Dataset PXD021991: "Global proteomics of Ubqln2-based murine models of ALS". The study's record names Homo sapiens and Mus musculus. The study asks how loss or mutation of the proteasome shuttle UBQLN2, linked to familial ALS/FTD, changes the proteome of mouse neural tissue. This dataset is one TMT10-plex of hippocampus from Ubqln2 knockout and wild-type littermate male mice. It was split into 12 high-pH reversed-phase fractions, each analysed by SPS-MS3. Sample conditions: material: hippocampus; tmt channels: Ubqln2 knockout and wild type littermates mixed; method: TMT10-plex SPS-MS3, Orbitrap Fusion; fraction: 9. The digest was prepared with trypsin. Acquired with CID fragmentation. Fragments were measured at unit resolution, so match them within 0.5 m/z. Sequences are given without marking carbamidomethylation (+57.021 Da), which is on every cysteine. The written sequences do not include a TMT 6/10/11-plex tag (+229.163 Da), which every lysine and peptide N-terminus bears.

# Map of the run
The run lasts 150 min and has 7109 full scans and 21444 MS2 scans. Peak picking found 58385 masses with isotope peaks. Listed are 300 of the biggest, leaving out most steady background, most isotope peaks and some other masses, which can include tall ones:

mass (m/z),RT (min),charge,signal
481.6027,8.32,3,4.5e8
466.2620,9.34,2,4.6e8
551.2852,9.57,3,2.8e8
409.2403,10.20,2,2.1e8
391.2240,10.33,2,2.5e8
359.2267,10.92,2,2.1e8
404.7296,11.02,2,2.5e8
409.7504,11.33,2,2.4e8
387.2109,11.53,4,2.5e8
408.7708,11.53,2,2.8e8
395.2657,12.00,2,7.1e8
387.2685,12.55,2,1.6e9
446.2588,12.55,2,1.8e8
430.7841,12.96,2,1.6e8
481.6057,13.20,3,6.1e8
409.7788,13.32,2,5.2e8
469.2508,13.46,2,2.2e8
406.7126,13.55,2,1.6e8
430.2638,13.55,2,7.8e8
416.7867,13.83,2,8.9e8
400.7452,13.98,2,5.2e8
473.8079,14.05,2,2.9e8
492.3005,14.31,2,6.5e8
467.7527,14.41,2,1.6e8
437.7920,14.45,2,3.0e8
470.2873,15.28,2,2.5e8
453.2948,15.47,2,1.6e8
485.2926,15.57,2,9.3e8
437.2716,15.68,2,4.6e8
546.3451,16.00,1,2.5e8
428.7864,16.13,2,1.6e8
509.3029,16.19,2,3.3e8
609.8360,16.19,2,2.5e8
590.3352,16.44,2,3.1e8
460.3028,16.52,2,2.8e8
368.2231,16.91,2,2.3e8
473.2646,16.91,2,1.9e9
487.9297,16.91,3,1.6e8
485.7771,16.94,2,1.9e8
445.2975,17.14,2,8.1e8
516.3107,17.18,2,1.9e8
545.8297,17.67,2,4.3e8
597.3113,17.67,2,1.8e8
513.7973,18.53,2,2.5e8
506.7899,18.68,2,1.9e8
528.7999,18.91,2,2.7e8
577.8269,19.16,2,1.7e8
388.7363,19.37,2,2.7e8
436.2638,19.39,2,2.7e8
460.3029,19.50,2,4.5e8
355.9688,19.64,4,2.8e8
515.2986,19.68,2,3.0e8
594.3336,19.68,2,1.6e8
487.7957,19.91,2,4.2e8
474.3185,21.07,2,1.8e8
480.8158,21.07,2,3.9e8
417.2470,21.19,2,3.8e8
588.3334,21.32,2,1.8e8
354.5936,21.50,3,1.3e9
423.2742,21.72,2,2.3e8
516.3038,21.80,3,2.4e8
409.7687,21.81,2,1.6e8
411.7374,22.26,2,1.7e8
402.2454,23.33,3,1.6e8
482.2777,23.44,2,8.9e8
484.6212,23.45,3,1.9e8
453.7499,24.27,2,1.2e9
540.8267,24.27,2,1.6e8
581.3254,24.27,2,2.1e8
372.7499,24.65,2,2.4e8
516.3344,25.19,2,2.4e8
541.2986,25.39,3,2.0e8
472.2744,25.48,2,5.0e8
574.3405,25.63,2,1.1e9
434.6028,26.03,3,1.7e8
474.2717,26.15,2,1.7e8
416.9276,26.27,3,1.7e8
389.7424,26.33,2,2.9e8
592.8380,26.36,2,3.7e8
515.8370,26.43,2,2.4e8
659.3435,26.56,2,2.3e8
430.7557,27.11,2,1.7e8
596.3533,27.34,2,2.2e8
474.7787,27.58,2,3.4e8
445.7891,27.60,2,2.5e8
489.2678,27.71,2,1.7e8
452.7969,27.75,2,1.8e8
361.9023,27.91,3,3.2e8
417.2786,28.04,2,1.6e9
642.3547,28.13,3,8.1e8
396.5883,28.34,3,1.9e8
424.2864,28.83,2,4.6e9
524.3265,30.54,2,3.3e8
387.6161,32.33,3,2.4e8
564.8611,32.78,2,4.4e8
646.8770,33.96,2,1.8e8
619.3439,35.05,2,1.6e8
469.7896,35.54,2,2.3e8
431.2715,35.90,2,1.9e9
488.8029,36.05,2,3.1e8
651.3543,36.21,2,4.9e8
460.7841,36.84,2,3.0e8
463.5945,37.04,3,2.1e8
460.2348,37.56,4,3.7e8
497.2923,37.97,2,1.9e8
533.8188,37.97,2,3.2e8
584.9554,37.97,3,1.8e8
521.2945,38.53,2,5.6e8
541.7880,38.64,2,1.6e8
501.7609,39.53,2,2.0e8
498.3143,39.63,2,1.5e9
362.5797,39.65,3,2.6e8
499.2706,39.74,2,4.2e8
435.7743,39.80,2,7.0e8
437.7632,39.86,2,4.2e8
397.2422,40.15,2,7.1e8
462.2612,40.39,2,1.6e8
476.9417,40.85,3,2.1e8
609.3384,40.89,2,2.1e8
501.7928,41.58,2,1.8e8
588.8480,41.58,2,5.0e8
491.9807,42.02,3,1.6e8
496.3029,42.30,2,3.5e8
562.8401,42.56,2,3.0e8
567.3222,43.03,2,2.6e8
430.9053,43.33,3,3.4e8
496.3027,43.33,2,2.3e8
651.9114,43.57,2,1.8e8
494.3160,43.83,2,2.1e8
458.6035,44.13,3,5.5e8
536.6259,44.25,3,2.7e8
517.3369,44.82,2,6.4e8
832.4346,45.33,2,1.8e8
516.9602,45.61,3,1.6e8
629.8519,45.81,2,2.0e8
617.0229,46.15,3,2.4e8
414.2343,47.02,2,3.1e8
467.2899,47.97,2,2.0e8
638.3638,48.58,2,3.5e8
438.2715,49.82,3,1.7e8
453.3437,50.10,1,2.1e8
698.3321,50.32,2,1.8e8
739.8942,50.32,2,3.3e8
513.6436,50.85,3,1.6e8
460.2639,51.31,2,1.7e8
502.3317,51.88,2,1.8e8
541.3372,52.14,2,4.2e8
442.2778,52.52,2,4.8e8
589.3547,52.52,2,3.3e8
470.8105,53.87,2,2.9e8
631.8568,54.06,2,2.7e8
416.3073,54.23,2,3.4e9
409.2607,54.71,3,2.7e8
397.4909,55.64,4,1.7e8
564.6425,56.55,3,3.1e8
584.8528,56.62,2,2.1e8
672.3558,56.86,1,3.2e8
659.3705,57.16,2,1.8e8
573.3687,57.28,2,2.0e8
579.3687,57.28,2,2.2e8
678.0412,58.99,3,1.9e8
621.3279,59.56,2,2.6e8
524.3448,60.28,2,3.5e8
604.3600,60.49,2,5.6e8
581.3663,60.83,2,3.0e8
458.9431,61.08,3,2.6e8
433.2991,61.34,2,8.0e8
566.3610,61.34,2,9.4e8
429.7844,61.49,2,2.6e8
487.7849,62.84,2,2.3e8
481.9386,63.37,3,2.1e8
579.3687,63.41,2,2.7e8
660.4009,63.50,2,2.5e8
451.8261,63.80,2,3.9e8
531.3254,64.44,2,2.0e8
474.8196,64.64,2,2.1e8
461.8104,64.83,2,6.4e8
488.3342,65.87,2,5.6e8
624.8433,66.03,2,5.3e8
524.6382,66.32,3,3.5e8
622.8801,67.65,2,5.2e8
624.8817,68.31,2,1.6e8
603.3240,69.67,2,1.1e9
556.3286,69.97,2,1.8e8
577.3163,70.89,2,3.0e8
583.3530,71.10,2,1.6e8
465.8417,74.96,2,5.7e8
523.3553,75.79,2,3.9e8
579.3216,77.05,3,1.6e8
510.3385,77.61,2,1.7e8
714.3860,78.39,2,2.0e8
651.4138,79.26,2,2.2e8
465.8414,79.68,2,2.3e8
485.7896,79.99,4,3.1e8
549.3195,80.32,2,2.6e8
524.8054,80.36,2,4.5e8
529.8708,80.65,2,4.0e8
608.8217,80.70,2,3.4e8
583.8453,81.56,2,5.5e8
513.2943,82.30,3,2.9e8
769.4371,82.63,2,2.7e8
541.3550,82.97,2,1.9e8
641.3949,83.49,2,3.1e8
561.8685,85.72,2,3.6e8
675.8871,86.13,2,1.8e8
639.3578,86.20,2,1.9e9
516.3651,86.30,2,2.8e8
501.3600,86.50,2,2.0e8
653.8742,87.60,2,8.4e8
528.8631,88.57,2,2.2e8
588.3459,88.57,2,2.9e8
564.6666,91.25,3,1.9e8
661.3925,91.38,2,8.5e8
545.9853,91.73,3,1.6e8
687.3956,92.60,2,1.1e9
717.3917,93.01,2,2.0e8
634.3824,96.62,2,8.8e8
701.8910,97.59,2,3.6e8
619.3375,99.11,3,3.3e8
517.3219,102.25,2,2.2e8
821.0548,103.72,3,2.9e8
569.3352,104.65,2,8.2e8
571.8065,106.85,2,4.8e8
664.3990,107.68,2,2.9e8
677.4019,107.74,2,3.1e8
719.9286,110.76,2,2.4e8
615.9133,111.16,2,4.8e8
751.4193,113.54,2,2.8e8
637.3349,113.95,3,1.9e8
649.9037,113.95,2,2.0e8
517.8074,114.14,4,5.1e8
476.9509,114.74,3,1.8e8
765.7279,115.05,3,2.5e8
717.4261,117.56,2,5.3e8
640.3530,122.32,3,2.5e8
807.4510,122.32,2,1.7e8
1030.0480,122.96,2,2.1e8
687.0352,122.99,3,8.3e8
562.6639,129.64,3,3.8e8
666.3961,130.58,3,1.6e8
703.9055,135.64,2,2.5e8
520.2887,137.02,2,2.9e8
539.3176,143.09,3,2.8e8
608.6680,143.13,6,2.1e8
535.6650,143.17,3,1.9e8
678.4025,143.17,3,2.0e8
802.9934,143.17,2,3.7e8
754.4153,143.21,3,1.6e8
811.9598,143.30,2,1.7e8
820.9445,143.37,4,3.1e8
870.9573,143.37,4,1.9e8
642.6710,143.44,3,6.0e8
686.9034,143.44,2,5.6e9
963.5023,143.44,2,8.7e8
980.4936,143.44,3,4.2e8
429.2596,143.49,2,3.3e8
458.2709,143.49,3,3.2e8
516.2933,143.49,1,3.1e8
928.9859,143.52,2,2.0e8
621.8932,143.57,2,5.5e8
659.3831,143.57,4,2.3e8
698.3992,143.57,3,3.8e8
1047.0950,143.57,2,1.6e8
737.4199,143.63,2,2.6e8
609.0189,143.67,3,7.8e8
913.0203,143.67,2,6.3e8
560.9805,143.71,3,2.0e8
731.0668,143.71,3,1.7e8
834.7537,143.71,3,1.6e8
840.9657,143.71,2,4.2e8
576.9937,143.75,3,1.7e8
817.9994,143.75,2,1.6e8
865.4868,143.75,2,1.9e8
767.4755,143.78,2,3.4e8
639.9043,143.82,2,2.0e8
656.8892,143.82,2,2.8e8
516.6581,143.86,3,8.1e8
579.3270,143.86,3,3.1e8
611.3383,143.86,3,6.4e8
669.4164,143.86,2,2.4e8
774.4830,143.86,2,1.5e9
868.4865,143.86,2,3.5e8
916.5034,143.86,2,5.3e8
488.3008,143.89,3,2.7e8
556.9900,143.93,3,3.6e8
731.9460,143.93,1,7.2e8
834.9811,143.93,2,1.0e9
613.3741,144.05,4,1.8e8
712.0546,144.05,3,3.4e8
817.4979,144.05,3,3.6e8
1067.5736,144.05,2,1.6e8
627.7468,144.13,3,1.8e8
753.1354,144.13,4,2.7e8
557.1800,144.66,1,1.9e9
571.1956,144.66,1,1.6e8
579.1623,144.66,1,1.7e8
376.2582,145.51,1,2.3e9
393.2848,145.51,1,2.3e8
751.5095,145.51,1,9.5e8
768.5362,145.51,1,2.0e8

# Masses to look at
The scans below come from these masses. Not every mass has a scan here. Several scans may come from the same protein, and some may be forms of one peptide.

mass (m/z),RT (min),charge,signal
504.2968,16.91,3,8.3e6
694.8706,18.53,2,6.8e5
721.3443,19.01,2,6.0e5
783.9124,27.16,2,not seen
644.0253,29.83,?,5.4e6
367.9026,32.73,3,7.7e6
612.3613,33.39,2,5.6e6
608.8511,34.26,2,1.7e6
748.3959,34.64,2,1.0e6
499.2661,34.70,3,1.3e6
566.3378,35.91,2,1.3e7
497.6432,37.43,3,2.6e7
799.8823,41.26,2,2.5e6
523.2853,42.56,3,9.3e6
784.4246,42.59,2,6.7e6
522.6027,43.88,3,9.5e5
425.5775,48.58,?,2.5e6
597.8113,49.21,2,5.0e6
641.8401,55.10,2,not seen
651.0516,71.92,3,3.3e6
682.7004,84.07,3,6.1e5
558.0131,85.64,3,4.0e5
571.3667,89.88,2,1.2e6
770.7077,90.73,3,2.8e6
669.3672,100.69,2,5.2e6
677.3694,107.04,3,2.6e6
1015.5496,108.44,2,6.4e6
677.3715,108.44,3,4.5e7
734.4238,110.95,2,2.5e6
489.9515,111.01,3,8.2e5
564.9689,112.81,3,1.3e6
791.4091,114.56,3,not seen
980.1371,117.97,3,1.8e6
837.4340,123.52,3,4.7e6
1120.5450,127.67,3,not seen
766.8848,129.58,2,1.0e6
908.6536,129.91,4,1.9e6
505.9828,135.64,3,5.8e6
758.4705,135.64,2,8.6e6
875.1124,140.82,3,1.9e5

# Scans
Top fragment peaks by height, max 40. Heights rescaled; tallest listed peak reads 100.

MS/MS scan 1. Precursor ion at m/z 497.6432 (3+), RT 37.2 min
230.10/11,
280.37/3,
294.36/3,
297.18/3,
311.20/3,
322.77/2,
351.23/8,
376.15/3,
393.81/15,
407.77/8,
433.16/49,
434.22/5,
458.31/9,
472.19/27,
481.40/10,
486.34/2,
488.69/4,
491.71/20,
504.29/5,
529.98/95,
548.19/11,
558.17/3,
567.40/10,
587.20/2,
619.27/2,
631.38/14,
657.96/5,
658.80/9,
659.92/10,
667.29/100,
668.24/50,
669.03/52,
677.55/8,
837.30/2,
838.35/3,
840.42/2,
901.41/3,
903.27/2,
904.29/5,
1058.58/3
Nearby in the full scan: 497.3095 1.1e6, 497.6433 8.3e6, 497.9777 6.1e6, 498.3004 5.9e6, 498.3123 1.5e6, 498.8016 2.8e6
Leading candidate: KGGLEDGK [99%]
From: Disks large-associated protein 4 (Dlgap4, B1AZP2)
Peak annotations: 294.36 -> b(1)^2+ | 322.77 -> b(2)^2+ | 351.23 -> b(3)^2+ | 376.15 -> y(1) | 407.77 -> b(4)^2+ | 433.16 -> y(2) | 434.22 -> y(2) isotope | 472.19 -> b(5)^2+ | 491.71 -> precursor-18^3+ | 529.98 -> b(6)^2+ | 548.19 -> y(3) | 558.17 -> b(7)^2+ | 587.20 -> b(1) | 904.29 -> y(7) | 1058.58 -> b(6)

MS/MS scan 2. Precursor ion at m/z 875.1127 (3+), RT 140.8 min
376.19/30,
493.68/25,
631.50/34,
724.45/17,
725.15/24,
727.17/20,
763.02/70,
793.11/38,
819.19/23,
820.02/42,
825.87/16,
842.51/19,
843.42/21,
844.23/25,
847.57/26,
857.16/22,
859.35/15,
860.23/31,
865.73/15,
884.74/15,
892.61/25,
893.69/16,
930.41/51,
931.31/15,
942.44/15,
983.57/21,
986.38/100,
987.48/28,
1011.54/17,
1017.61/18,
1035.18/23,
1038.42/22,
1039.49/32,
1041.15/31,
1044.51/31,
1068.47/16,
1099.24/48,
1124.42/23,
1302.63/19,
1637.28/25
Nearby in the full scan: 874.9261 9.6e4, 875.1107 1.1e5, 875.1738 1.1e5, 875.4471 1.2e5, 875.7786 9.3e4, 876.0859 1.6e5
Leading candidate: NGM[+15.9949]TVLMMGSADALPEEPSAK [35%]; alternatively NGMTVLM[+15.9949]MGSADALPEEPSAK [30%]; alternatively NGMTVLMM[+15.9949]GSADALPEEPSAK [20%]
Localization is not certain.
From: Ubiquitin carboxyl-terminal hydrolase 14 (Usp14, Q9JMA1)
Peak annotations (best match): 376.19 -> y(1) | 493.68 -> y(7)^2+ | 631.50 -> y(4) | 727.17 -> b(12)^2+ | 763.02 -> b(13)^2+ | 819.19 -> b(14)^2+ | 843.42 -> b(6)-18 | 844.23 -> b(6)-17 | 859.35 -> b(15)-18^2+ or b(15)-17^2+ | 986.38 -> y(7) | 987.48 -> y(7) isotope | 1038.42 -> y(18)^2+ | 1099.24 -> y(8) | 1124.42 -> b(20)^2+

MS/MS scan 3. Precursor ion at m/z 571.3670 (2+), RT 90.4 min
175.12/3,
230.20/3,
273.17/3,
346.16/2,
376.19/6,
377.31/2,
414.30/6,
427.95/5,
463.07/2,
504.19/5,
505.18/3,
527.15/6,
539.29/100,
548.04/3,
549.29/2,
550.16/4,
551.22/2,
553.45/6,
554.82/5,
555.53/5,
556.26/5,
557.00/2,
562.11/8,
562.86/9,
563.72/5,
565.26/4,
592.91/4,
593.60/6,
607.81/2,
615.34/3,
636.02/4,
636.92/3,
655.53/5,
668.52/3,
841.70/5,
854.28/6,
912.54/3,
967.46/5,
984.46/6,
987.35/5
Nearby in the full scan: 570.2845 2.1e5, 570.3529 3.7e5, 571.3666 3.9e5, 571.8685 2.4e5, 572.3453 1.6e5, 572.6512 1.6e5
Leading candidate: ALLQQALR [98%]
From: Spectrin beta chain (Sptbn4, Q8VIE5)
Peak annotations: 175.12 -> y(1) | 273.17 -> a(1) | 414.30 -> b(2) | 562.11 -> precursor-18^2+ | 615.34 -> y(5) | 655.53 -> b(4) | 967.46 -> b(7)

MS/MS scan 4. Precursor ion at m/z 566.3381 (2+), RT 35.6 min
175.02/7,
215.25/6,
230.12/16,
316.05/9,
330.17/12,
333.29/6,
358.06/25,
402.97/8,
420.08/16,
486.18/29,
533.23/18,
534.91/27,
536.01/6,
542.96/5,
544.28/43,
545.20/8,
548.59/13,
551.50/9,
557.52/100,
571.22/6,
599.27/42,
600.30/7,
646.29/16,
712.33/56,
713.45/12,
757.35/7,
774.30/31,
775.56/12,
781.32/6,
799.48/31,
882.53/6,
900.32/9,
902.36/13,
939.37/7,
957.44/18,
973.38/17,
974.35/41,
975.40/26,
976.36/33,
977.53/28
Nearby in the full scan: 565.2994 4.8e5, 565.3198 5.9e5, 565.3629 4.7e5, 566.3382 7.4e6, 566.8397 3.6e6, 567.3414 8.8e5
Leading candidate: QQLLSTGR [99%]
From: Teneurin-2 (Tenm2, Q9WTS5) (or a close relative)
Peak annotations: 175.02 -> y(1) | 316.05 -> y(3)-17 | 330.17 -> a(1) | 358.06 -> b(1) | 420.08 -> y(4) | 486.18 -> b(2) | 533.23 -> y(5) | 557.52 -> precursor-18^2+ | 571.22 -> a(3) | 599.27 -> b(3) | 600.30 -> b(3) isotope | 646.29 -> y(6) | 712.33 -> b(4) | 713.45 -> b(4) isotope | 757.35 -> y(7)-17 | 774.30 -> y(7) | 781.32 -> b(5)-18 | 799.48 -> b(5) | 882.53 -> b(6)-18 | 900.32 -> b(6) | 939.37 -> b(7)-18 | 957.44 -> b(7)

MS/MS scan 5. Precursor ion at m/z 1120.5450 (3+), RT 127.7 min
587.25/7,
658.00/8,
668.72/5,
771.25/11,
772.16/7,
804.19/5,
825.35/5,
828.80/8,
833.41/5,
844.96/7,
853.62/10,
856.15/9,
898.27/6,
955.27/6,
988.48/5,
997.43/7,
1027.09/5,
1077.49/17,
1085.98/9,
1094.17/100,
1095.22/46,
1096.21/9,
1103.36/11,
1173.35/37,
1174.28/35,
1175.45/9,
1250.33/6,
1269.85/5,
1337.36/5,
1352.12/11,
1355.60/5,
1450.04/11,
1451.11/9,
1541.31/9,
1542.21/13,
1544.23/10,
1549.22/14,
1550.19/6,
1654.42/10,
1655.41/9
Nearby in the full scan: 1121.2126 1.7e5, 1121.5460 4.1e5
Leading candidate: GGEGGAPEINCNGVIGVVNYPENSNNETLR [90%]
From: SRSF protein kinase 1 (Srpk1, O70551)
Peak annotations: 658.00 -> b(6) | 668.72 -> y(11)^2+ | 771.25 -> b(14)^2+ | 833.41 -> y(7) | 853.62 -> y(15)^2+ | 856.15 -> b(16)^2+ or a(8) | 955.27 -> b(18)^2+ | 988.48 -> y(18)^2+ | 997.43 -> b(9) | 1094.17 -> b(20)^2+ | 1173.35 -> y(10) | 1352.12 -> y(24)^2+ | 1355.60 -> b(25)-18^2+ | 1541.31 -> b(14) | 1654.42 -> b(15) | 1655.41 -> b(15) isotope

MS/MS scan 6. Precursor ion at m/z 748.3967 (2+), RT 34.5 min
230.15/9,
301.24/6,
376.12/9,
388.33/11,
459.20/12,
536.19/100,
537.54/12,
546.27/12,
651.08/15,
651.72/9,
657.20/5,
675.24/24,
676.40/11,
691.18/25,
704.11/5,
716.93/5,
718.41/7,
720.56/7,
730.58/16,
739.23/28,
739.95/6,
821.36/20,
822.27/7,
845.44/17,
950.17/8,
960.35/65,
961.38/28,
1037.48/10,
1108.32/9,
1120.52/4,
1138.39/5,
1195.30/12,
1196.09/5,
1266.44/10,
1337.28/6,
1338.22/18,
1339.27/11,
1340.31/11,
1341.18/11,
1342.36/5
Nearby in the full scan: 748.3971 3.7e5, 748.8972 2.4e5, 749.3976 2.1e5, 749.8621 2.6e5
Leading candidate: ASASEAVDCK [99%]
From: Neuropilin and tolloid-like protein 1 (Neto1, Q8R4I7)
Peak annotations: 301.24 -> b(1) | 376.12 -> y(1) | 388.33 -> b(2) | 459.20 -> b(3) | 536.19 -> y(2) | 546.27 -> b(4) | 651.08 -> y(3) | 657.20 -> b(5)-18 | 675.24 -> b(5) | 676.40 -> b(5) isotope | 718.41 -> a(6) | 739.23 -> precursor-18^2+ | 821.36 -> y(5) | 822.27 -> y(5) isotope | 845.44 -> b(7) | 950.17 -> y(6) | 960.35 -> b(8) | 961.38 -> b(8) isotope | 1037.48 -> y(7) | 1108.32 -> y(8) | 1120.52 -> b(9) | 1195.30 -> y(9)

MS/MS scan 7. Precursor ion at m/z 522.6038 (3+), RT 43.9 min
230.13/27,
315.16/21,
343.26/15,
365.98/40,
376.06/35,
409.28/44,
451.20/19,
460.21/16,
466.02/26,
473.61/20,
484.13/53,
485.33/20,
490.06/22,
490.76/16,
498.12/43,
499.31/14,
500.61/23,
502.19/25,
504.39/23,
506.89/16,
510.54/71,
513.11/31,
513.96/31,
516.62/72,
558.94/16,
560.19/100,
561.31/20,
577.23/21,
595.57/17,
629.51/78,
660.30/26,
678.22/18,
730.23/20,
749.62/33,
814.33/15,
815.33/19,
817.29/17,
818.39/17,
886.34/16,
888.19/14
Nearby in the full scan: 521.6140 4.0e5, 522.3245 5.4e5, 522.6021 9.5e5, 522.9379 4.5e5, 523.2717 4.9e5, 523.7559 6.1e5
Leading candidate: YLATASTMDHAR [99%]
From: Myelin basic protein (Mbp, P04370)
Peak annotations: 315.16 -> y(5)^2+ | 365.98 -> y(6)^2+ | 409.28 -> y(7)^2+ | 460.21 -> b(7)-18^2+ | 498.12 -> y(4) | 499.31 -> y(4) isotope | 516.62 -> precursor-18^3+ | 577.23 -> b(3) | 660.30 -> b(4)-18 | 678.22 -> b(4) | 730.23 -> y(6) | 817.29 -> y(7) | 818.39 -> b(6)-18 | 888.19 -> y(8)

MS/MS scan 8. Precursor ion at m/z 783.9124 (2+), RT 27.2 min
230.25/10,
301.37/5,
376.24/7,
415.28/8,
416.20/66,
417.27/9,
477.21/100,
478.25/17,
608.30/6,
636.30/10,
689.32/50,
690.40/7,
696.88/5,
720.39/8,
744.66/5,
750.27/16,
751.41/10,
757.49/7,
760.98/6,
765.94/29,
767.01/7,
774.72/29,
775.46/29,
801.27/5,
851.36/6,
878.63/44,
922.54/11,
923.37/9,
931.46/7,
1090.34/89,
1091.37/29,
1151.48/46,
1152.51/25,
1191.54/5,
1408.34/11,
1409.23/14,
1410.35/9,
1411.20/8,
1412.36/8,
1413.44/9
Leading candidate: ADGYNQPDTK [99%]
From: Heterogeneous nuclear ribonucleoprotein Q (Syncrip, Q7TMK9)
Peak annotations: 376.24 -> y(1) | 416.20 -> b(2) | 417.27 -> b(2) isotope | 477.21 -> y(2) | 478.25 -> y(2) isotope | 608.30 -> a(4) | 636.30 -> b(4) | 689.32 -> y(4) | 690.40 -> y(4) isotope | 750.27 -> b(5) | 751.41 -> b(5) isotope | 774.72 -> precursor-18^2+ | 931.46 -> y(6) | 1090.34 -> b(8) | 1091.37 -> b(8) isotope | 1151.48 -> y(8) | 1152.51 -> y(8) isotope | 1191.54 -> b(9)

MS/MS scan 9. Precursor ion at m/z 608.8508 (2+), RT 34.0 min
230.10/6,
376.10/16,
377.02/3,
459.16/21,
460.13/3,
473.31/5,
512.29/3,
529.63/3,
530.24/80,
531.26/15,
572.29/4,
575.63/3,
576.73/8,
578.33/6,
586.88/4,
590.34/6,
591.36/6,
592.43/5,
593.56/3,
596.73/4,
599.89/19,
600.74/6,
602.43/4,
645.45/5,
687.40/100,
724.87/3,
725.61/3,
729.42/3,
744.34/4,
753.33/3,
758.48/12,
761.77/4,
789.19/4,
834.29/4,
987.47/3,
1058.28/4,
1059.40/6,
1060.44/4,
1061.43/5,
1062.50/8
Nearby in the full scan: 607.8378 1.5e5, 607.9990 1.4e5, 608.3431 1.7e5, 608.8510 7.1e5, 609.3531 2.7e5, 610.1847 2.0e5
Leading candidate: NDLDGPK [99%]
From: CD99 antigen-like protein 2 (Cd99l2, Q8BIF0)
Peak annotations: 376.10 -> y(1) | 377.02 -> y(1) isotope | 459.16 -> b(2) | 460.13 -> b(2) isotope | 473.31 -> y(2) | 512.29 -> y(3)-18 | 530.24 -> y(3) | 531.26 -> y(3) isotope | 572.29 -> b(3) | 599.89 -> precursor-18^2+ | 645.45 -> y(4) | 687.40 -> b(4) | 744.34 -> b(5) | 758.48 -> y(5)

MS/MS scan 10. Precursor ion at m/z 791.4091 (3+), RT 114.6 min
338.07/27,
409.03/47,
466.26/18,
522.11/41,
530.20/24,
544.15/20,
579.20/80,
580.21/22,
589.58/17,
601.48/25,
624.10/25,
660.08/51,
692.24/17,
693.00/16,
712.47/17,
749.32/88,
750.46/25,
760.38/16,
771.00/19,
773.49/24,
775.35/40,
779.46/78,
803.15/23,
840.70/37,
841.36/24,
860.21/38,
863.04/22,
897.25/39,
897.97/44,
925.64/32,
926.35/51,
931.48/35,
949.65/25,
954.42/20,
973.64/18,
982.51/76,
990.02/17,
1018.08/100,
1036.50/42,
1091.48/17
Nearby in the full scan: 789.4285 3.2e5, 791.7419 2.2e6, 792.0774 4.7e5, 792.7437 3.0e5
Leading candidate: SNVASTAACSSASSLGLGLAYR [99%]
From: Alpha-internexin (Ina, P46660)
Peak annotations: 338.07 -> y(2) | 409.03 -> y(3) | 466.26 -> b(8)^2+ or y(9)-18^2+ | 522.11 -> y(4) | 530.20 -> b(3) | 579.20 -> y(5) | 580.21 -> y(5) isotope | 601.48 -> b(4) | 624.10 -> b(11)-18^2+ | 692.24 -> y(6) | 712.47 -> b(13)^2+ or y(14)-18^2+ | 749.32 -> y(7) | 750.46 -> y(7) isotope | 840.70 -> b(16)^2+ | 860.21 -> b(7) | 897.25 -> b(17)^2+ | 926.35 -> b(18)^2+ | 931.48 -> b(8) | 949.65 -> y(9) | 973.64 -> b(19)-18^2+ | 982.51 -> b(19)^2+ | 1018.08 -> b(20)^2+ | 1036.50 -> y(10) | 1091.48 -> b(9)

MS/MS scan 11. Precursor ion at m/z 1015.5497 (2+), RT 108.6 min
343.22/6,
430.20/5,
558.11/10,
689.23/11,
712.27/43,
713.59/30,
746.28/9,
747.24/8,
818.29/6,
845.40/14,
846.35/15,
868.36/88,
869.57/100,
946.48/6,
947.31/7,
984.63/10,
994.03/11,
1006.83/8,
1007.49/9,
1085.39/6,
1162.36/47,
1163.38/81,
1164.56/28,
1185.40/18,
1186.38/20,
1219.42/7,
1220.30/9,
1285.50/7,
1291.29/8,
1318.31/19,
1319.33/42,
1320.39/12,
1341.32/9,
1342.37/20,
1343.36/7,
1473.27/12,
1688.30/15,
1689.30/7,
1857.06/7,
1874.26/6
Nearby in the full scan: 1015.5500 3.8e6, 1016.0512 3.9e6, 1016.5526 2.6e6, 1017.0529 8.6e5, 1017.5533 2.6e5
Leading candidate: LSQMGVTTDGVPAQQLR [99%]
From: Ras/Rap GTPase-activating protein SynGAP (Syngap1, F6SEU4)
Peak annotations: 343.22 -> b(1) | 430.20 -> b(2) | 558.11 -> b(3) | 689.23 -> b(4) | 712.27 -> y(6) | 746.28 -> b(5) | 845.40 -> b(6) | 868.36 -> y(8) | 946.48 -> b(7) | 1007.49 -> precursor-17^2+ | 1162.36 -> b(9) | 1185.40 -> y(11) | 1219.42 -> b(10) | 1318.31 -> b(11) | 1341.32 -> y(13)

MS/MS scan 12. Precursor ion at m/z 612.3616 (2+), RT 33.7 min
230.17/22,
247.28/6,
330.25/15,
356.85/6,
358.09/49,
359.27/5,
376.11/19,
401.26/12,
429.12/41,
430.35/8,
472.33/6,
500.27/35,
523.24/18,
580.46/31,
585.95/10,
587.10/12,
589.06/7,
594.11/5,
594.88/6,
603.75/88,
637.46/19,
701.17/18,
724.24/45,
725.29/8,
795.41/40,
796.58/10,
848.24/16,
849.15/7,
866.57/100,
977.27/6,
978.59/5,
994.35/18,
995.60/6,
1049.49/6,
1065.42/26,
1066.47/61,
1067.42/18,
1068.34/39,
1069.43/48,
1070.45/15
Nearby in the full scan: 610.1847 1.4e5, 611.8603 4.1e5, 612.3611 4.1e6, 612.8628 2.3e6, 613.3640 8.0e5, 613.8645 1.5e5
Leading candidate: QAASNFK [99%]
From: Casein kinase II subunit beta (Csnk2b, P67871)
Peak annotations: 330.25 -> a(1) | 358.09 -> b(1) | 376.11 -> y(1) | 401.26 -> a(2) | 429.12 -> b(2) | 472.33 -> a(3) | 500.27 -> b(3) | 523.24 -> y(2) | 587.10 -> b(4) | 637.46 -> y(3) | 701.17 -> b(5) | 724.24 -> y(4) | 725.29 -> y(4) isotope | 795.41 -> y(5) | 796.58 -> y(5) isotope | 848.24 -> b(6) | 849.15 -> b(6) isotope | 866.57 -> y(6)

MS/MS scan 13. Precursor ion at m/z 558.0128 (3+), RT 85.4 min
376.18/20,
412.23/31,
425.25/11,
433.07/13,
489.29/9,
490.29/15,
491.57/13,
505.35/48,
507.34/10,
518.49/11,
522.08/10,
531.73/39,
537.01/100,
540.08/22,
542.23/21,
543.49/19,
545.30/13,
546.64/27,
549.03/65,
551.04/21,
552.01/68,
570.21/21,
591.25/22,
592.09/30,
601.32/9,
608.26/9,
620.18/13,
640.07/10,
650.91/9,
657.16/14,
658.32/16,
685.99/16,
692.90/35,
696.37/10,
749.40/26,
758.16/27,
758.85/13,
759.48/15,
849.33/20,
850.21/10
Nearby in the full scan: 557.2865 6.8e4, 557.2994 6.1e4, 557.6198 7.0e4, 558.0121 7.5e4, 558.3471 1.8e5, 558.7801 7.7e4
Leading candidate: AAVVPRPPAPAGALR [99%]
From: Potassium voltage-gated channel, shaker-related subfamily, beta member 3 (Kcnab3, Q8VD73)
Peak annotations: 412.23 -> b(6)^2+ | 425.25 -> y(9)^2+ | 601.32 -> y(12)^2+ | 650.91 -> y(13)^2+ | 692.90 -> b(13)^2+ | 749.40 -> b(14)^2+ | 849.33 -> y(9) | 850.21 -> y(9) isotope

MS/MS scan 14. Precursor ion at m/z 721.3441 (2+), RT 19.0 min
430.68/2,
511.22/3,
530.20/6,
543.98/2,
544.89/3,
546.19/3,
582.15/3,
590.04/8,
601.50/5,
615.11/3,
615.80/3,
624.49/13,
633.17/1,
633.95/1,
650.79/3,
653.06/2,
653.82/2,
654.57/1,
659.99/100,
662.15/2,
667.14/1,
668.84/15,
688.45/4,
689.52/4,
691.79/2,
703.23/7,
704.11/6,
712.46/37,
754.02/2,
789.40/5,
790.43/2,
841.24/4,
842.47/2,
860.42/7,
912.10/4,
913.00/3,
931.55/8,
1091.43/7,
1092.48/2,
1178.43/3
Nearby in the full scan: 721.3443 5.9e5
Compared with scan 10, this peptide measures about 930.53 Da lighter. The peaks in common include that scan's b(3), b(4), b(7), b(8) and b(9).
Leading candidate: SNVASTAACSSAS [99%]
From: Alpha-internexin (Ina, P46660)
Peak annotations: 511.22 -> y(5) | 530.20 -> b(3) | 582.15 -> y(6) | 601.50 -> b(4) | 688.45 -> b(5) | 712.46 -> precursor-18^2+ | 789.40 -> b(6) | 790.43 -> b(6) isotope | 841.24 -> y(9) | 860.42 -> b(7) | 931.55 -> b(8) | 1091.43 -> b(9) | 1092.48 -> b(9) isotope | 1178.43 -> b(10)

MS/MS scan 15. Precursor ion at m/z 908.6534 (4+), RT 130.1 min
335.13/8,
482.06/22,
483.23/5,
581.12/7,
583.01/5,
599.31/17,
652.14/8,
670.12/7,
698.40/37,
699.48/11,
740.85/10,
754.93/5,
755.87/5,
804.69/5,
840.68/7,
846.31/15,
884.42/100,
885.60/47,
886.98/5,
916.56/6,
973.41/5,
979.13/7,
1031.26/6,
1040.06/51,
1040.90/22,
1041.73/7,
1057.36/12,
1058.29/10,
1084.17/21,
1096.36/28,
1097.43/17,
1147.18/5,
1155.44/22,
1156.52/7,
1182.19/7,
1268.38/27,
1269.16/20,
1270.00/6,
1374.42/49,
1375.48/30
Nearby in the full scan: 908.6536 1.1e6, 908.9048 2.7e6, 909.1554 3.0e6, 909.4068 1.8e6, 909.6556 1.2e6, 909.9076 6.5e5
Leading candidate: QAGLVGEPDPEGSSPGTSESWNYDSNCVFCR [90%]
From: Adenosine 5'-monophosphoramidase HINT3 (Hint3, Q9CPS6)
Peak annotations: 335.13 -> y(2) | 482.06 -> y(3) | 483.23 -> y(3) isotope | 581.12 -> y(4) | 599.31 -> b(4) | 698.40 -> b(5) | 699.48 -> b(5) isotope | 884.42 -> b(7) | 885.60 -> b(7) isotope | 1040.06 -> y(17)^2+ | 1057.36 -> y(8) | 1058.29 -> y(8) isotope | 1096.36 -> b(9) | 1097.43 -> b(9) isotope | 1155.44 -> y(20)^2+ | 1268.38 -> y(22)^2+ | 1374.42 -> y(24)^2+

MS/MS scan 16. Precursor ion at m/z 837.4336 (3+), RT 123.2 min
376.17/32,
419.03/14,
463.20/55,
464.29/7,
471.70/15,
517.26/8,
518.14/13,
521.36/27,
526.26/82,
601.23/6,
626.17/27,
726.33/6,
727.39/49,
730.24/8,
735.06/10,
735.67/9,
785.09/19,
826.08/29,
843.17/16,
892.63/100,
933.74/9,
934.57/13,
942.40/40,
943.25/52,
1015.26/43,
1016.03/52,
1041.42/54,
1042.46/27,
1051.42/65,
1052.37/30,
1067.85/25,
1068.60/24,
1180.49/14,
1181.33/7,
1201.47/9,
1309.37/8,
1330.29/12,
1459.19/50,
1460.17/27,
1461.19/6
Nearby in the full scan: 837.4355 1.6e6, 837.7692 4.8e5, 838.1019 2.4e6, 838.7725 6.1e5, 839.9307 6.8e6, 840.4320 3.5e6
Leading candidate: GENLEAVVCEEPQVTYSK [99%]
From: CD99 antigen-like protein 2 (Cd99l2, Q8BIF0)
Peak annotations: 376.17 -> y(1) | 463.20 -> y(2) | 464.29 -> y(2) isotope | 471.70 -> b(7)^2+ | 517.26 -> y(7)-18^2+ | 521.36 -> b(8)^2+ | 526.26 -> y(7)^2+ | 601.23 -> b(9)^2+ | 626.17 -> y(3) or b(4)-17 | 726.33 -> y(10)-18^2+ | 727.39 -> y(4) | 730.24 -> b(11)^2+ | 735.06 -> y(10)^2+ | 785.09 -> y(11)^2+ | 843.17 -> b(6) or b(13)^2+ | 892.63 -> b(14)^2+ | 934.57 -> y(14)^2+ | 942.40 -> b(7) | 943.25 -> b(15)^2+ | 1015.26 -> b(16)-18^2+ | 1041.42 -> b(8) | 1042.46 -> b(8) isotope | 1051.42 -> y(7) | 1052.37 -> y(7) isotope | 1067.85 -> b(17)^2+ | 1180.49 -> y(8) | 1181.33 -> y(8) isotope | 1201.47 -> b(9) | 1309.37 -> y(9)

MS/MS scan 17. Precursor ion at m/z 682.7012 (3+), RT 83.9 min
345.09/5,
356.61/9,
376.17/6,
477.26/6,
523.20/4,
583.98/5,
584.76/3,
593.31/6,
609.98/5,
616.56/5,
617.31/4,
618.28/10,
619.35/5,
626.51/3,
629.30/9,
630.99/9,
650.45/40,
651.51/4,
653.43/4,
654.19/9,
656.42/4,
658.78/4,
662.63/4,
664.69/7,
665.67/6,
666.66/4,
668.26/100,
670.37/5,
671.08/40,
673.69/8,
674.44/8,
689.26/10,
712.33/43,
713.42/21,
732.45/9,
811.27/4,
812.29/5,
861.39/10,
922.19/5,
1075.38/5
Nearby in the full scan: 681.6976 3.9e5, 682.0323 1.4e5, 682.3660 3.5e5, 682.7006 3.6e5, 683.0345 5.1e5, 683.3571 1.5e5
Leading candidate: LSQM[+15.9949]GVTTDGVPAQQLR [90%]
From: Ras/Rap GTPase-activating protein SynGAP (Syngap1, F6SEU4)
Peak annotations: 356.61 -> y(6)^2+ | 593.31 -> y(11)^2+ | 618.28 -> b(10)^2+ | 668.26 -> b(11)^2+ | 671.08 -> y(13)^2+ | 712.33 -> y(6) | 713.42 -> y(6) isotope | 861.39 -> b(6)

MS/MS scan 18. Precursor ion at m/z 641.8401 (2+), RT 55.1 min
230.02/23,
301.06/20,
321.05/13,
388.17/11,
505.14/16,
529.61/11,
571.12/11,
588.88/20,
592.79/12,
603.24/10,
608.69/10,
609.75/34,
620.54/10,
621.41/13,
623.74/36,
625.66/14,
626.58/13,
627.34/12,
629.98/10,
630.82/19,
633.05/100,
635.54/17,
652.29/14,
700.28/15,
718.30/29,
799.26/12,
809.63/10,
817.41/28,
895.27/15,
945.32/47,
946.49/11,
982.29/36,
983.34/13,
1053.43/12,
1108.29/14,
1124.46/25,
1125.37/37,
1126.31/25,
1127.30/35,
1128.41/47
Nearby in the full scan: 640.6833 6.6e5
Leading candidate: ASGWSVQYR [99%]
From: Teneurin-2 (Tenm2, Q9WTS5)
Peak annotations: 301.06 -> b(1) | 321.05 -> y(2)-17 | 388.17 -> b(2) | 603.24 -> a(4) | 633.05 -> precursor-18^2+ | 652.29 -> y(5) | 700.28 -> b(5)-18 | 718.30 -> b(5) | 799.26 -> b(6)-18 | 817.41 -> b(6) | 895.27 -> y(7) | 945.32 -> b(7) | 946.49 -> b(7) isotope | 982.29 -> y(8) | 983.34 -> y(8) isotope | 1108.29 -> b(8)

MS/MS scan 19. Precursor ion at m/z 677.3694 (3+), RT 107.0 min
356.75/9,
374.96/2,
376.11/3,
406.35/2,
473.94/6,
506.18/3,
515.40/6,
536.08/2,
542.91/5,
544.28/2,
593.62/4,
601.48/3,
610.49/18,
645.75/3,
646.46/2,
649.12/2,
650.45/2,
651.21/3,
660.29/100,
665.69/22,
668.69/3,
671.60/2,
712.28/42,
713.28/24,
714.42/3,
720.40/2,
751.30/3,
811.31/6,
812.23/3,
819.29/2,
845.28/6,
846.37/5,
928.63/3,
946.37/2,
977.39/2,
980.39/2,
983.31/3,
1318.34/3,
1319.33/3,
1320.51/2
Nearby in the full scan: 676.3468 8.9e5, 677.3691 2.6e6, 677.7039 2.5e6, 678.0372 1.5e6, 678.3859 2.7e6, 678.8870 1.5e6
The same neutral mass as scan 11, in a different charge state, but 2 min earlier. Shared peaks include scan 11's b(6), b(7) and y(6).
Leading candidate: LSQMGVTTDGVPAQQLR [90%]
From: Ras/Rap GTPase-activating protein SynGAP (Syngap1, F6SEU4)
Peak annotations: 356.75 -> y(6)^2+ | 542.91 -> y(10)^2+ | 593.62 -> y(11)^2+ | 610.49 -> b(10)^2+ | 660.29 -> b(11)^2+ | 712.28 -> y(6) | 713.28 -> y(6) isotope | 811.31 -> y(7) | 812.23 -> y(7) isotope | 845.28 -> b(6) | 946.37 -> b(7) | 983.31 -> y(9)

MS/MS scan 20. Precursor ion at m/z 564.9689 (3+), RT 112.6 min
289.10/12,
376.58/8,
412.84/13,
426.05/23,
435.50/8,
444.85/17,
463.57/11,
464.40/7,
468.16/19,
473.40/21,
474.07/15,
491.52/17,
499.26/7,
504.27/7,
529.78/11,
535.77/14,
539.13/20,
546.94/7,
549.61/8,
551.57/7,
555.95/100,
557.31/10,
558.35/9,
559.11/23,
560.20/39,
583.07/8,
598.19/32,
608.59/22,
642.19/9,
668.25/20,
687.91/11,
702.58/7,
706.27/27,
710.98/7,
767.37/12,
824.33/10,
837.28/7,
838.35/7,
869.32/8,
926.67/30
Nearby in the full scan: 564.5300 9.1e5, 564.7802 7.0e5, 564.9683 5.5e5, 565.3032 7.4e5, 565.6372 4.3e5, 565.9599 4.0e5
Leading candidate: TLDFYGVELHGGR [99%]
From: Tyrosine-protein phosphatase non-receptor type 3 (Ptpn3, A2ALK8)
Peak annotations: 289.10 -> y(3) | 412.84 -> y(8)^2+ | 426.05 -> y(4) | 463.57 -> b(6)^2+ | 504.27 -> b(7)-18^2+ | 539.13 -> y(5) | 668.25 -> y(6) | 706.27 -> b(4) | 767.37 -> y(7) | 824.33 -> y(8) | 869.32 -> b(5) | 926.67 -> b(6)

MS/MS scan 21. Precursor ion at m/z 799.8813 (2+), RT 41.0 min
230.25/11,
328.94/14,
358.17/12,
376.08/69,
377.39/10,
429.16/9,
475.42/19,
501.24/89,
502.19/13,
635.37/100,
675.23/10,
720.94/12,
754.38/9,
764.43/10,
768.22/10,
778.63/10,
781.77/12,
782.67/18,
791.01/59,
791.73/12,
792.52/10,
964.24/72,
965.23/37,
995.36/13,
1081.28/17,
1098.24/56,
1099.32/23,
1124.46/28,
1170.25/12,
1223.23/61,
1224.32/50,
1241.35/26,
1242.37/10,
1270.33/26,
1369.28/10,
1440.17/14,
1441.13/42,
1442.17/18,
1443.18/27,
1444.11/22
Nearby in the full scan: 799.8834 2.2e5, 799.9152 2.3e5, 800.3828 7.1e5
Leading candidate: VGDCMGDSGDK [95%]
From: Sodium-dependent phosphate transporter 1 (Slc20a1, Q61609)
Peak annotations: 328.94 -> b(1) | 358.17 -> a(2) or y(1)-18 | 376.08 -> y(1) | 501.24 -> b(3) | 502.19 -> b(3) isotope | 635.37 -> y(4) | 791.01 -> precursor-18^2+ | 964.24 -> b(7) | 965.23 -> b(7) isotope | 1081.28 -> y(8)-17 | 1098.24 -> y(8) | 1099.32 -> y(8) isotope | 1223.23 -> b(10) | 1224.32 -> b(10) isotope | 1270.33 -> y(10)

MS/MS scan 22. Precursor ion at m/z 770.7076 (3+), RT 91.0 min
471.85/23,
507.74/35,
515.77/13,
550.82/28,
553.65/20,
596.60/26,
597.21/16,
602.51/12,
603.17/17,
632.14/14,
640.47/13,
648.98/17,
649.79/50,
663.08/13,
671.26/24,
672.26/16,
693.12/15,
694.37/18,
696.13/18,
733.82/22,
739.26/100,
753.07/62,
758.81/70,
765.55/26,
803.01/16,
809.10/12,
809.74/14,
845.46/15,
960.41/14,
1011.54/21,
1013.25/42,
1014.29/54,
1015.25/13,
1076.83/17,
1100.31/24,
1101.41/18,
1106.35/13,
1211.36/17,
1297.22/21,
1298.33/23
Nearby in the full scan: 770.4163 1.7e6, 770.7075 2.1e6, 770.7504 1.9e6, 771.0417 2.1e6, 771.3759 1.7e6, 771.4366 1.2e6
Leading candidate: CICPSLSYSPASSPQSSPR [90%]
From: Calcium/calmodulin-dependent protein kinase kinase 2 (Camkk2, Q8C078)
Peak annotations: 507.74 -> y(10)^2+ | 550.82 -> y(11)^2+ | 632.14 -> y(12)^2+ | 649.79 -> b(9)^2+ | 663.08 -> b(3) | 671.26 -> y(6) | 845.46 -> y(8) | 960.41 -> b(6) | 1013.25 -> y(10) | 1100.31 -> y(11) | 1101.41 -> y(11) isotope

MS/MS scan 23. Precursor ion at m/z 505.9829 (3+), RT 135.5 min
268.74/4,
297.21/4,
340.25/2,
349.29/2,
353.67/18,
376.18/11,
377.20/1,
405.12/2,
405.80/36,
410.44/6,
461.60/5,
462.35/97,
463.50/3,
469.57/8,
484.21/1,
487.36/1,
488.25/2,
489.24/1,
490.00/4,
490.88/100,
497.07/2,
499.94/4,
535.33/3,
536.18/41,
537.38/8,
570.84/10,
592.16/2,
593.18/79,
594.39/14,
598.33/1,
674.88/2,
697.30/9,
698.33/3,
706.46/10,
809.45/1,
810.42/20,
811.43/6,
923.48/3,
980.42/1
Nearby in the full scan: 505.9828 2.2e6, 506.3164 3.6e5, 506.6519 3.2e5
Leading candidate: GIPTVLIGCK [99%]
From: Rho-related GTP-binding protein RhoF (Rhof, Q8BYP3)
Peak annotations: 268.74 -> y(2)^2+ | 297.21 -> y(3)^2+ | 340.25 -> b(5)-18^2+ | 353.67 -> y(4)^2+ | 376.18 -> y(1) | 377.20 -> y(1) isotope | 405.80 -> b(6)^2+ | 410.44 -> y(5)^2+ | 462.35 -> b(7)^2+ | 490.88 -> b(8)^2+ | 497.07 -> b(3) | 499.94 -> precursor-18^3+ | 536.18 -> y(2) | 537.38 -> y(2) isotope | 570.84 -> b(9)^2+ | 593.18 -> y(3) | 697.30 -> b(5) | 698.33 -> b(5) isotope | 706.46 -> y(4) | 810.42 -> b(6) | 811.43 -> b(6) isotope | 923.48 -> b(7)

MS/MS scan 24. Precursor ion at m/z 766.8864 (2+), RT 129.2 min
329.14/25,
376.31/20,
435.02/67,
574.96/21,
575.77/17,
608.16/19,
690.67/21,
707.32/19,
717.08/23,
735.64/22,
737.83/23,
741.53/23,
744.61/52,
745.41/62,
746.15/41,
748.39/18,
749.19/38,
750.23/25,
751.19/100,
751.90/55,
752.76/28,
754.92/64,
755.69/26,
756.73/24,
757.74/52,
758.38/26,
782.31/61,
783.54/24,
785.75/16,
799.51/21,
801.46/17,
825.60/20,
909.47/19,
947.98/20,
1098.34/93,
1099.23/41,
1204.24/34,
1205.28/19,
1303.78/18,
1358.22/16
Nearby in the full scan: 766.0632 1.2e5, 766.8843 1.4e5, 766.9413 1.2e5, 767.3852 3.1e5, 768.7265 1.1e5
Leading candidate: VGSYDTMDLFR [85%]; alternatively other [15%]
From: Superkiller complex protein 3 (Skic3, F8VPK0)
Peak annotations: 329.14 -> b(1) | 435.02 -> y(3) | 608.16 -> a(4) | 751.19 -> b(5) | 757.74 -> precursor-18^2+ | 782.31 -> y(6) | 1098.34 -> b(8) | 1099.23 -> b(8) isotope | 1204.24 -> y(10) | 1205.28 -> y(10) isotope

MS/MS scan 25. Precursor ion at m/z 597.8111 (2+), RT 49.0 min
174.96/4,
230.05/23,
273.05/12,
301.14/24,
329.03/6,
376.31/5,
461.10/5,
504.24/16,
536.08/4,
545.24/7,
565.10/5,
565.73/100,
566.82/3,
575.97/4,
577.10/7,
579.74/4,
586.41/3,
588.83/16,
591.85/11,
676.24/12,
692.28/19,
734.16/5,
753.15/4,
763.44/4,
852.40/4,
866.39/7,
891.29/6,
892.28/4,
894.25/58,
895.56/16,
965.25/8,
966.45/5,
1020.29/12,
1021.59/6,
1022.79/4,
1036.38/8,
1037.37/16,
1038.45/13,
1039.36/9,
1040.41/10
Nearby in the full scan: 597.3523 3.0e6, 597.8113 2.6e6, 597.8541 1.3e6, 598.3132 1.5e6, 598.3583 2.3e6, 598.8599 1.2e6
Leading candidate: APFMSQER [98%]
From: Teneurin-2 (Tenm2, Q9WTS5)
Peak annotations: 174.96 -> y(1) | 273.05 -> a(1) | 301.14 -> b(1) | 545.24 -> b(3) | 588.83 -> precursor-18^2+ | 676.24 -> b(4) | 891.29 -> b(6) | 894.25 -> y(7) | 1020.29 -> b(7)

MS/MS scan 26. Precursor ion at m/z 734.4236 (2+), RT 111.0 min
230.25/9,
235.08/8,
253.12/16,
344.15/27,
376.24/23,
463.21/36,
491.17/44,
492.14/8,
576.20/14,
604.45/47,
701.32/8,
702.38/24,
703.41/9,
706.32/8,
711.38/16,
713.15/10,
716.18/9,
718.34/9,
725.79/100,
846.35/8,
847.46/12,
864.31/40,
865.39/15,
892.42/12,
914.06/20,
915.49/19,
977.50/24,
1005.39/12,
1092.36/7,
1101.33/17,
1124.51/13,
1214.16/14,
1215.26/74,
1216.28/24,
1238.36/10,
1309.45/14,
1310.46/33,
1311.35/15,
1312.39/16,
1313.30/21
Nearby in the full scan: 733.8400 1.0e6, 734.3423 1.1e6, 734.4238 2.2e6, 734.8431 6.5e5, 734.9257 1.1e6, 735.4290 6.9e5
Leading candidate: NFIQCLSK [99%]
From: Superkiller complex protein 3 (Skic3, F8VPK0)
Peak annotations: 344.15 -> b(1) | 376.24 -> y(1) | 463.21 -> y(2) or a(2) | 491.17 -> b(2) | 492.14 -> b(2) isotope | 576.20 -> a(3) or y(3) | 604.45 -> b(3) | 718.34 -> y(4)-18 | 725.79 -> precursor-18^2+ | 846.35 -> y(5)-18 | 847.46 -> y(5)-17 | 864.31 -> y(5) | 865.39 -> y(5) isotope | 892.42 -> b(5) | 977.50 -> y(6) | 1005.39 -> b(6) | 1092.36 -> b(7) | 1124.51 -> y(7)

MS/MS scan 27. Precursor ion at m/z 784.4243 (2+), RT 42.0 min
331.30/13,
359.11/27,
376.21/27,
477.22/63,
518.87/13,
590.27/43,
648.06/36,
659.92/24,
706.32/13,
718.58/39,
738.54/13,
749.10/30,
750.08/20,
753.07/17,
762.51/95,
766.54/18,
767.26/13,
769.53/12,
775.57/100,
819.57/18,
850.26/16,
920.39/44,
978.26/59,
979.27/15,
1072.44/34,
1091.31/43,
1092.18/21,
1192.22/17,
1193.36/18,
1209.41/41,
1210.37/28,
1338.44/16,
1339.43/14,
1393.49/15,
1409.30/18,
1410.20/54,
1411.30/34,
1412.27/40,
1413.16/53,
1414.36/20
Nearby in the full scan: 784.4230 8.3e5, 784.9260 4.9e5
Leading candidate: ECETTQITK [99%]
From: Guanylate cyclase soluble subunit alpha-2 (Gucy1a2, F8VQK3)
Peak annotations: 331.30 -> a(1) | 359.11 -> b(1) | 376.21 -> y(1) | 477.22 -> y(2) | 518.87 -> b(2) | 590.27 -> y(3) | 648.06 -> b(3) | 718.58 -> y(4) | 749.10 -> b(4) | 775.57 -> precursor-18^2+ | 819.57 -> y(5) | 850.26 -> b(5) | 920.39 -> y(6) | 978.26 -> b(6) | 979.27 -> b(6) isotope | 1091.31 -> b(7) | 1092.18 -> b(7) isotope | 1192.22 -> b(8) | 1209.41 -> y(8) | 1210.37 -> y(8) isotope

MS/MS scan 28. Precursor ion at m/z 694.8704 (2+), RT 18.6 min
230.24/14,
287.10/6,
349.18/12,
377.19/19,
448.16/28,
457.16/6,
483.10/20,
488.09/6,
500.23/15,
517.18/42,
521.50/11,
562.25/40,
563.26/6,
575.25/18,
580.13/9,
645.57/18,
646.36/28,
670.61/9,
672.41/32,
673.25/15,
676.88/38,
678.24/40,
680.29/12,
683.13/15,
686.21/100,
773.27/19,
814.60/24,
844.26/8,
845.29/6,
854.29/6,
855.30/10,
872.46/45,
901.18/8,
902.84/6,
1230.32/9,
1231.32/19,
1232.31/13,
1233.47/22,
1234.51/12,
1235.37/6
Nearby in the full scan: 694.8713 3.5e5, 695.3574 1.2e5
Leading candidate: GNSSPTVPTGSR [99%]
From: PDZ domain-containing protein 2 (Pdzd2, E9Q1M1)
Peak annotations: 287.10 -> b(1) | 488.09 -> b(3) | 500.23 -> y(5)-17 | 517.18 -> y(5) | 575.25 -> b(4) | 672.41 -> b(5) | 673.25 -> b(5) isotope | 686.21 -> precursor-18^2+ | 773.27 -> b(6) | 814.60 -> y(8) | 854.29 -> b(7)-18 | 855.30 -> b(7)-17 | 872.46 -> b(7)

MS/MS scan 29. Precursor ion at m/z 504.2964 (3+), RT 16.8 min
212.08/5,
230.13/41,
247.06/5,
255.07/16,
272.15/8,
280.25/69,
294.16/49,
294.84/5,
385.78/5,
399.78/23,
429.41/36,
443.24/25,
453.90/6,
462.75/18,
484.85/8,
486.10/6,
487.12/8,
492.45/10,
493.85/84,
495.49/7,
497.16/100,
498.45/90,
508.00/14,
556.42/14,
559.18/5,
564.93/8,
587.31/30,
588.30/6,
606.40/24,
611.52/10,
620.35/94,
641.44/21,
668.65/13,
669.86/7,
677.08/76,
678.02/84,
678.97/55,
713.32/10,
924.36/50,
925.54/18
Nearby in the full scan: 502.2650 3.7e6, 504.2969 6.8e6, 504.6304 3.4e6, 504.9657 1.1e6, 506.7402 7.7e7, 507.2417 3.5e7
Leading candidate: KPNSEPQPR [99%]
From: Receptor-type tyrosine-protein phosphatase N2 (Ptprn2, P80560)
Peak annotations: 255.07 -> y(2)-17 | 272.15 -> y(2) | 294.16 -> b(1)^2+ | 399.78 -> b(3)^2+ | 443.24 -> b(4)^2+ | 462.75 -> y(8)^2+ | 497.16 -> y(4) | 498.45 -> precursor-18^3+ | 508.00 -> b(5)^2+ | 556.42 -> b(6)^2+ | 587.31 -> b(1) | 588.30 -> b(1) isotope | 611.52 -> b(7)-18^2+ | 620.35 -> b(7)^2+ | 668.65 -> b(8)^2+ | 713.32 -> y(6) | 924.36 -> y(8) | 925.54 -> y(8) isotope

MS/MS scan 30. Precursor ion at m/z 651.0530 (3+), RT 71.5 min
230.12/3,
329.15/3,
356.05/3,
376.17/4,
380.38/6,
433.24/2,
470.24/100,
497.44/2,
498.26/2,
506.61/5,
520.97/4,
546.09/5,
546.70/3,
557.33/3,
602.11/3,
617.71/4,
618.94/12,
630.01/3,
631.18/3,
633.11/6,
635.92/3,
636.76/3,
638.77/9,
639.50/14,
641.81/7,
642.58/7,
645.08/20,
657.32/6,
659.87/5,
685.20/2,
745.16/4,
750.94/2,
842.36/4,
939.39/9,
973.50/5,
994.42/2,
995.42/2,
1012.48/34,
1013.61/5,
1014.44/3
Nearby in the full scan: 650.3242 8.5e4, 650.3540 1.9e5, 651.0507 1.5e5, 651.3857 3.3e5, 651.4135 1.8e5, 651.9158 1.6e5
Leading candidate: N[+0.9840]IVTPRTPPPSQGK [45%]; alternatively NIVTPR[+0.9840]TPPPSQGK [45%]
Localization is not certain.
From: Myelin basic protein (Mbp, P04370)
Peak annotations (best match): 376.17 -> y(1) | 433.24 -> y(2) | 470.24 -> y(7)^2+ | 506.61 -> b(7)^2+ | 557.33 -> b(3) | 638.77 -> y(10)-17^2+ or y(10)-18^2+ | 645.08 -> precursor-18^3+ | 842.36 -> y(6) | 939.39 -> y(7) | 995.42 -> b(7)-17 | 1012.48 -> b(7) | 1013.61 -> b(7) isotope

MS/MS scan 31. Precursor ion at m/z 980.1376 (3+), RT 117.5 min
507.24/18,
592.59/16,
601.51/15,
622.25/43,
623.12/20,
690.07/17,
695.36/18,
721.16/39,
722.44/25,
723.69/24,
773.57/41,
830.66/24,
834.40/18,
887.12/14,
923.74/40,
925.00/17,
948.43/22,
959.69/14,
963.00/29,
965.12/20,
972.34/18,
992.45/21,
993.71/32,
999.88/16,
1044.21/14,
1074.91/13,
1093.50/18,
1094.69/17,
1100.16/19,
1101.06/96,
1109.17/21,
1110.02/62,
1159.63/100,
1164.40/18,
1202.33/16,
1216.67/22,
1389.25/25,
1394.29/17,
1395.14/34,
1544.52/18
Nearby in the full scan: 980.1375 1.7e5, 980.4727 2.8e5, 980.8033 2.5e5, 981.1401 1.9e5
Leading candidate: HTQESCETWGVN[+0.9840]GETGTLVDMK [35%]; alternatively HTQ[+0.9840]ESCETWGVNGETGTLVDMK [15%]; alternatively other [50%]
Localization is not certain.
From: T-complex protein 1 subunit gamma (Cct3, P80318), if the peptide is right
Peak annotations (best match): 507.24 -> y(2) | 622.25 -> y(3) | 623.12 -> y(3) isotope | 721.16 -> y(4) | 830.66 -> b(12)^2+ | 834.40 -> y(5) | 923.74 -> b(14)^2+ | 972.34 -> b(6) | 992.45 -> y(7) | 1093.50 -> y(8) | 1202.33 -> b(8) | 1216.67 -> b(20)^2+ | 1544.52 -> b(11)

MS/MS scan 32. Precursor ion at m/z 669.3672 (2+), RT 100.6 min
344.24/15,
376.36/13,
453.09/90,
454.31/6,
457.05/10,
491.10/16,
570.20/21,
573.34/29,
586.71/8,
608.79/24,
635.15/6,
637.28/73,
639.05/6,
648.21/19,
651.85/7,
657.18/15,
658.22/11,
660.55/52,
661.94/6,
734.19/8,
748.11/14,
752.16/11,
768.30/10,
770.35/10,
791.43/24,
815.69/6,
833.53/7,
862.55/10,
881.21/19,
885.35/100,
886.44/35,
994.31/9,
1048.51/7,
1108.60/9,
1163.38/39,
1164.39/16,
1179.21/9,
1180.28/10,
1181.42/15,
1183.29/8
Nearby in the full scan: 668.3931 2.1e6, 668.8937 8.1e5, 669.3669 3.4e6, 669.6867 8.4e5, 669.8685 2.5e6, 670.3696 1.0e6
Leading candidate: NLLSIDYDR [99%]
From: Teneurin-2 (Tenm2, Q9WTS5)
Peak annotations: 344.24 -> b(1) | 453.09 -> y(3) | 457.05 -> b(2) | 570.20 -> b(3) | 639.05 -> b(4)-18 | 657.18 -> b(4) | 660.55 -> precursor-18^2+ | 768.30 -> y(6) | 770.35 -> b(5) | 881.21 -> y(7) | 885.35 -> b(6) | 886.44 -> b(6) isotope | 994.31 -> y(8) | 1048.51 -> b(7) | 1163.38 -> b(8) | 1164.39 -> b(8) isotope

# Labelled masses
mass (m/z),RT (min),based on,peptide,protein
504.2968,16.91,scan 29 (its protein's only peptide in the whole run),KPNSEPQPR,Ptprn2 (rests on one peptide)
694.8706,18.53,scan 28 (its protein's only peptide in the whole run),GNSSPTVPTGSR,Pdzd2 (rests on one peptide)
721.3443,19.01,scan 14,SNVASTAACSSAS,Ina
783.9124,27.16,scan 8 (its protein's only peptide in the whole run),ADGYNQPDTK,Syncrip (rests on one peptide)
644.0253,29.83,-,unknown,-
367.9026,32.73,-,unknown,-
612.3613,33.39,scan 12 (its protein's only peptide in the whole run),QAASNFK,Csnk2b (rests on one peptide)
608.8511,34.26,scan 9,NDLDGPK,Cd99l2
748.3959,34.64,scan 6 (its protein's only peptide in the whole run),ASASEAVDCK,Neto1 (rests on one peptide)
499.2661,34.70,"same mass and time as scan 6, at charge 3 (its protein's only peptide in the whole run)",ASASEAVDCK,Neto1 (rests on one peptide)
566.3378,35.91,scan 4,QQLLSTGR,Tenm2 (or a close relative)
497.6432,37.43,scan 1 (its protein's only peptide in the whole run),KGGLEDGK,Dlgap4 (rests on one peptide)
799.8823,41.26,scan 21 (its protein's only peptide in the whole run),VGDCMGDSGDK,Slc20a1 (rests on one peptide)
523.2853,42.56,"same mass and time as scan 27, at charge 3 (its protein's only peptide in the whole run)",ECETTQITK,Gucy1a2 (rests on one peptide)
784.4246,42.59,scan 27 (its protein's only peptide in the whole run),ECETTQITK,Gucy1a2 (rests on one peptide)
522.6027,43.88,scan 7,YLATASTMDHAR,Mbp
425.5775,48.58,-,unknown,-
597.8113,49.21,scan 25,APFMSQER,Tenm2
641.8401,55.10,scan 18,ASGWSVQYR,Tenm2
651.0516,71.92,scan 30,N[+0.9840]IVTPRTPPPSQGK (site uncertain),Mbp
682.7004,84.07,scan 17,LSQM[+15.9949]GVTTDGVPAQQLR,Syngap1
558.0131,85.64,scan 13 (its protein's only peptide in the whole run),AAVVPRPPAPAGALR,Kcnab3 (rests on one peptide)
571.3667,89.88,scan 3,ALLQQALR,Sptbn4
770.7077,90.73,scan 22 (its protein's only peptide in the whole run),CICPSLSYSPASSPQSSPR,Camkk2 (rests on one peptide)
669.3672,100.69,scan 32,NLLSIDYDR,Tenm2
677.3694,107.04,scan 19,LSQMGVTTDGVPAQQLR,Syngap1
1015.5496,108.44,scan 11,LSQMGVTTDGVPAQQLR,Syngap1
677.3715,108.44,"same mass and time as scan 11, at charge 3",LSQMGVTTDGVPAQQLR,Syngap1
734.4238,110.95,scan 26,NFIQCLSK,Skic3
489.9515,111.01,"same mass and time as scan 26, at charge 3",NFIQCLSK,Skic3
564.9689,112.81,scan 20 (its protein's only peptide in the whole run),TLDFYGVELHGGR,Ptpn3 (rests on one peptide)
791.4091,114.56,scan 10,SNVASTAACSSASSLGLGLAYR,Ina
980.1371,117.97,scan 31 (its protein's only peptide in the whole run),HTQESCETWGVN[+0.9840]GETGTLVDMK (only a guess),"Cct3, if the peptide is right (rests on one peptide)"
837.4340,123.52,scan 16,GENLEAVVCEEPQVTYSK,Cd99l2
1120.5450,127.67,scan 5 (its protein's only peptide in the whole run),GGEGGAPEINCNGVIGVVNYPENSNNETLR,Srpk1 (rests on one peptide)
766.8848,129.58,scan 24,VGSYDTMDLFR,Skic3
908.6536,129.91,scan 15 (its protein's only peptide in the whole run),QAGLVGEPDPEGSSPGTSESWNYDSNCVFCR,Hint3 (rests on one peptide)
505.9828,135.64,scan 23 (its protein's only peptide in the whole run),GIPTVLIGCK,Rhof (rests on one peptide)
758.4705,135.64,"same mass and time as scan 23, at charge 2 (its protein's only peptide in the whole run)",GIPTVLIGCK,Rhof (rests on one peptide)
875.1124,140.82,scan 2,NGM[+15.9949]TVLMMGSADALPEEPSAK (site uncertain),Usp14

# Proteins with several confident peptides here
- Scans 4, 18, 25 and 32: 4 peptides of Teneurin-2 (Tenm2, Q9WTS5). These scans cover residues 975-982, 1835-1843, 2283-2291 and 2721-2728 of its 2764 residues. 1 of the peptides could also come from a close relative.
- Scans 7 and 30: 2 peptides of Myelin basic protein (Mbp, P04370). These scans cover residues 146-157 and 223-236 of its 250 residues.
- Scans 9 and 16: 2 peptides of CD99 antigen-like protein 2 (Cd99l2, Q8BIF0). These scans cover residues 105-111 and 204-221 of its 237 residues.
- Scans 10 and 14: 2 peptides of Alpha-internexin (Ina, P46660). These scans cover residues 46-67 of its 501 residues.
- Scans 24 and 26: 2 peptides of Superkiller complex protein 3 (Skic3, F8VPK0). These scans cover residues 207-214 and 908-918 of its 1563 residues.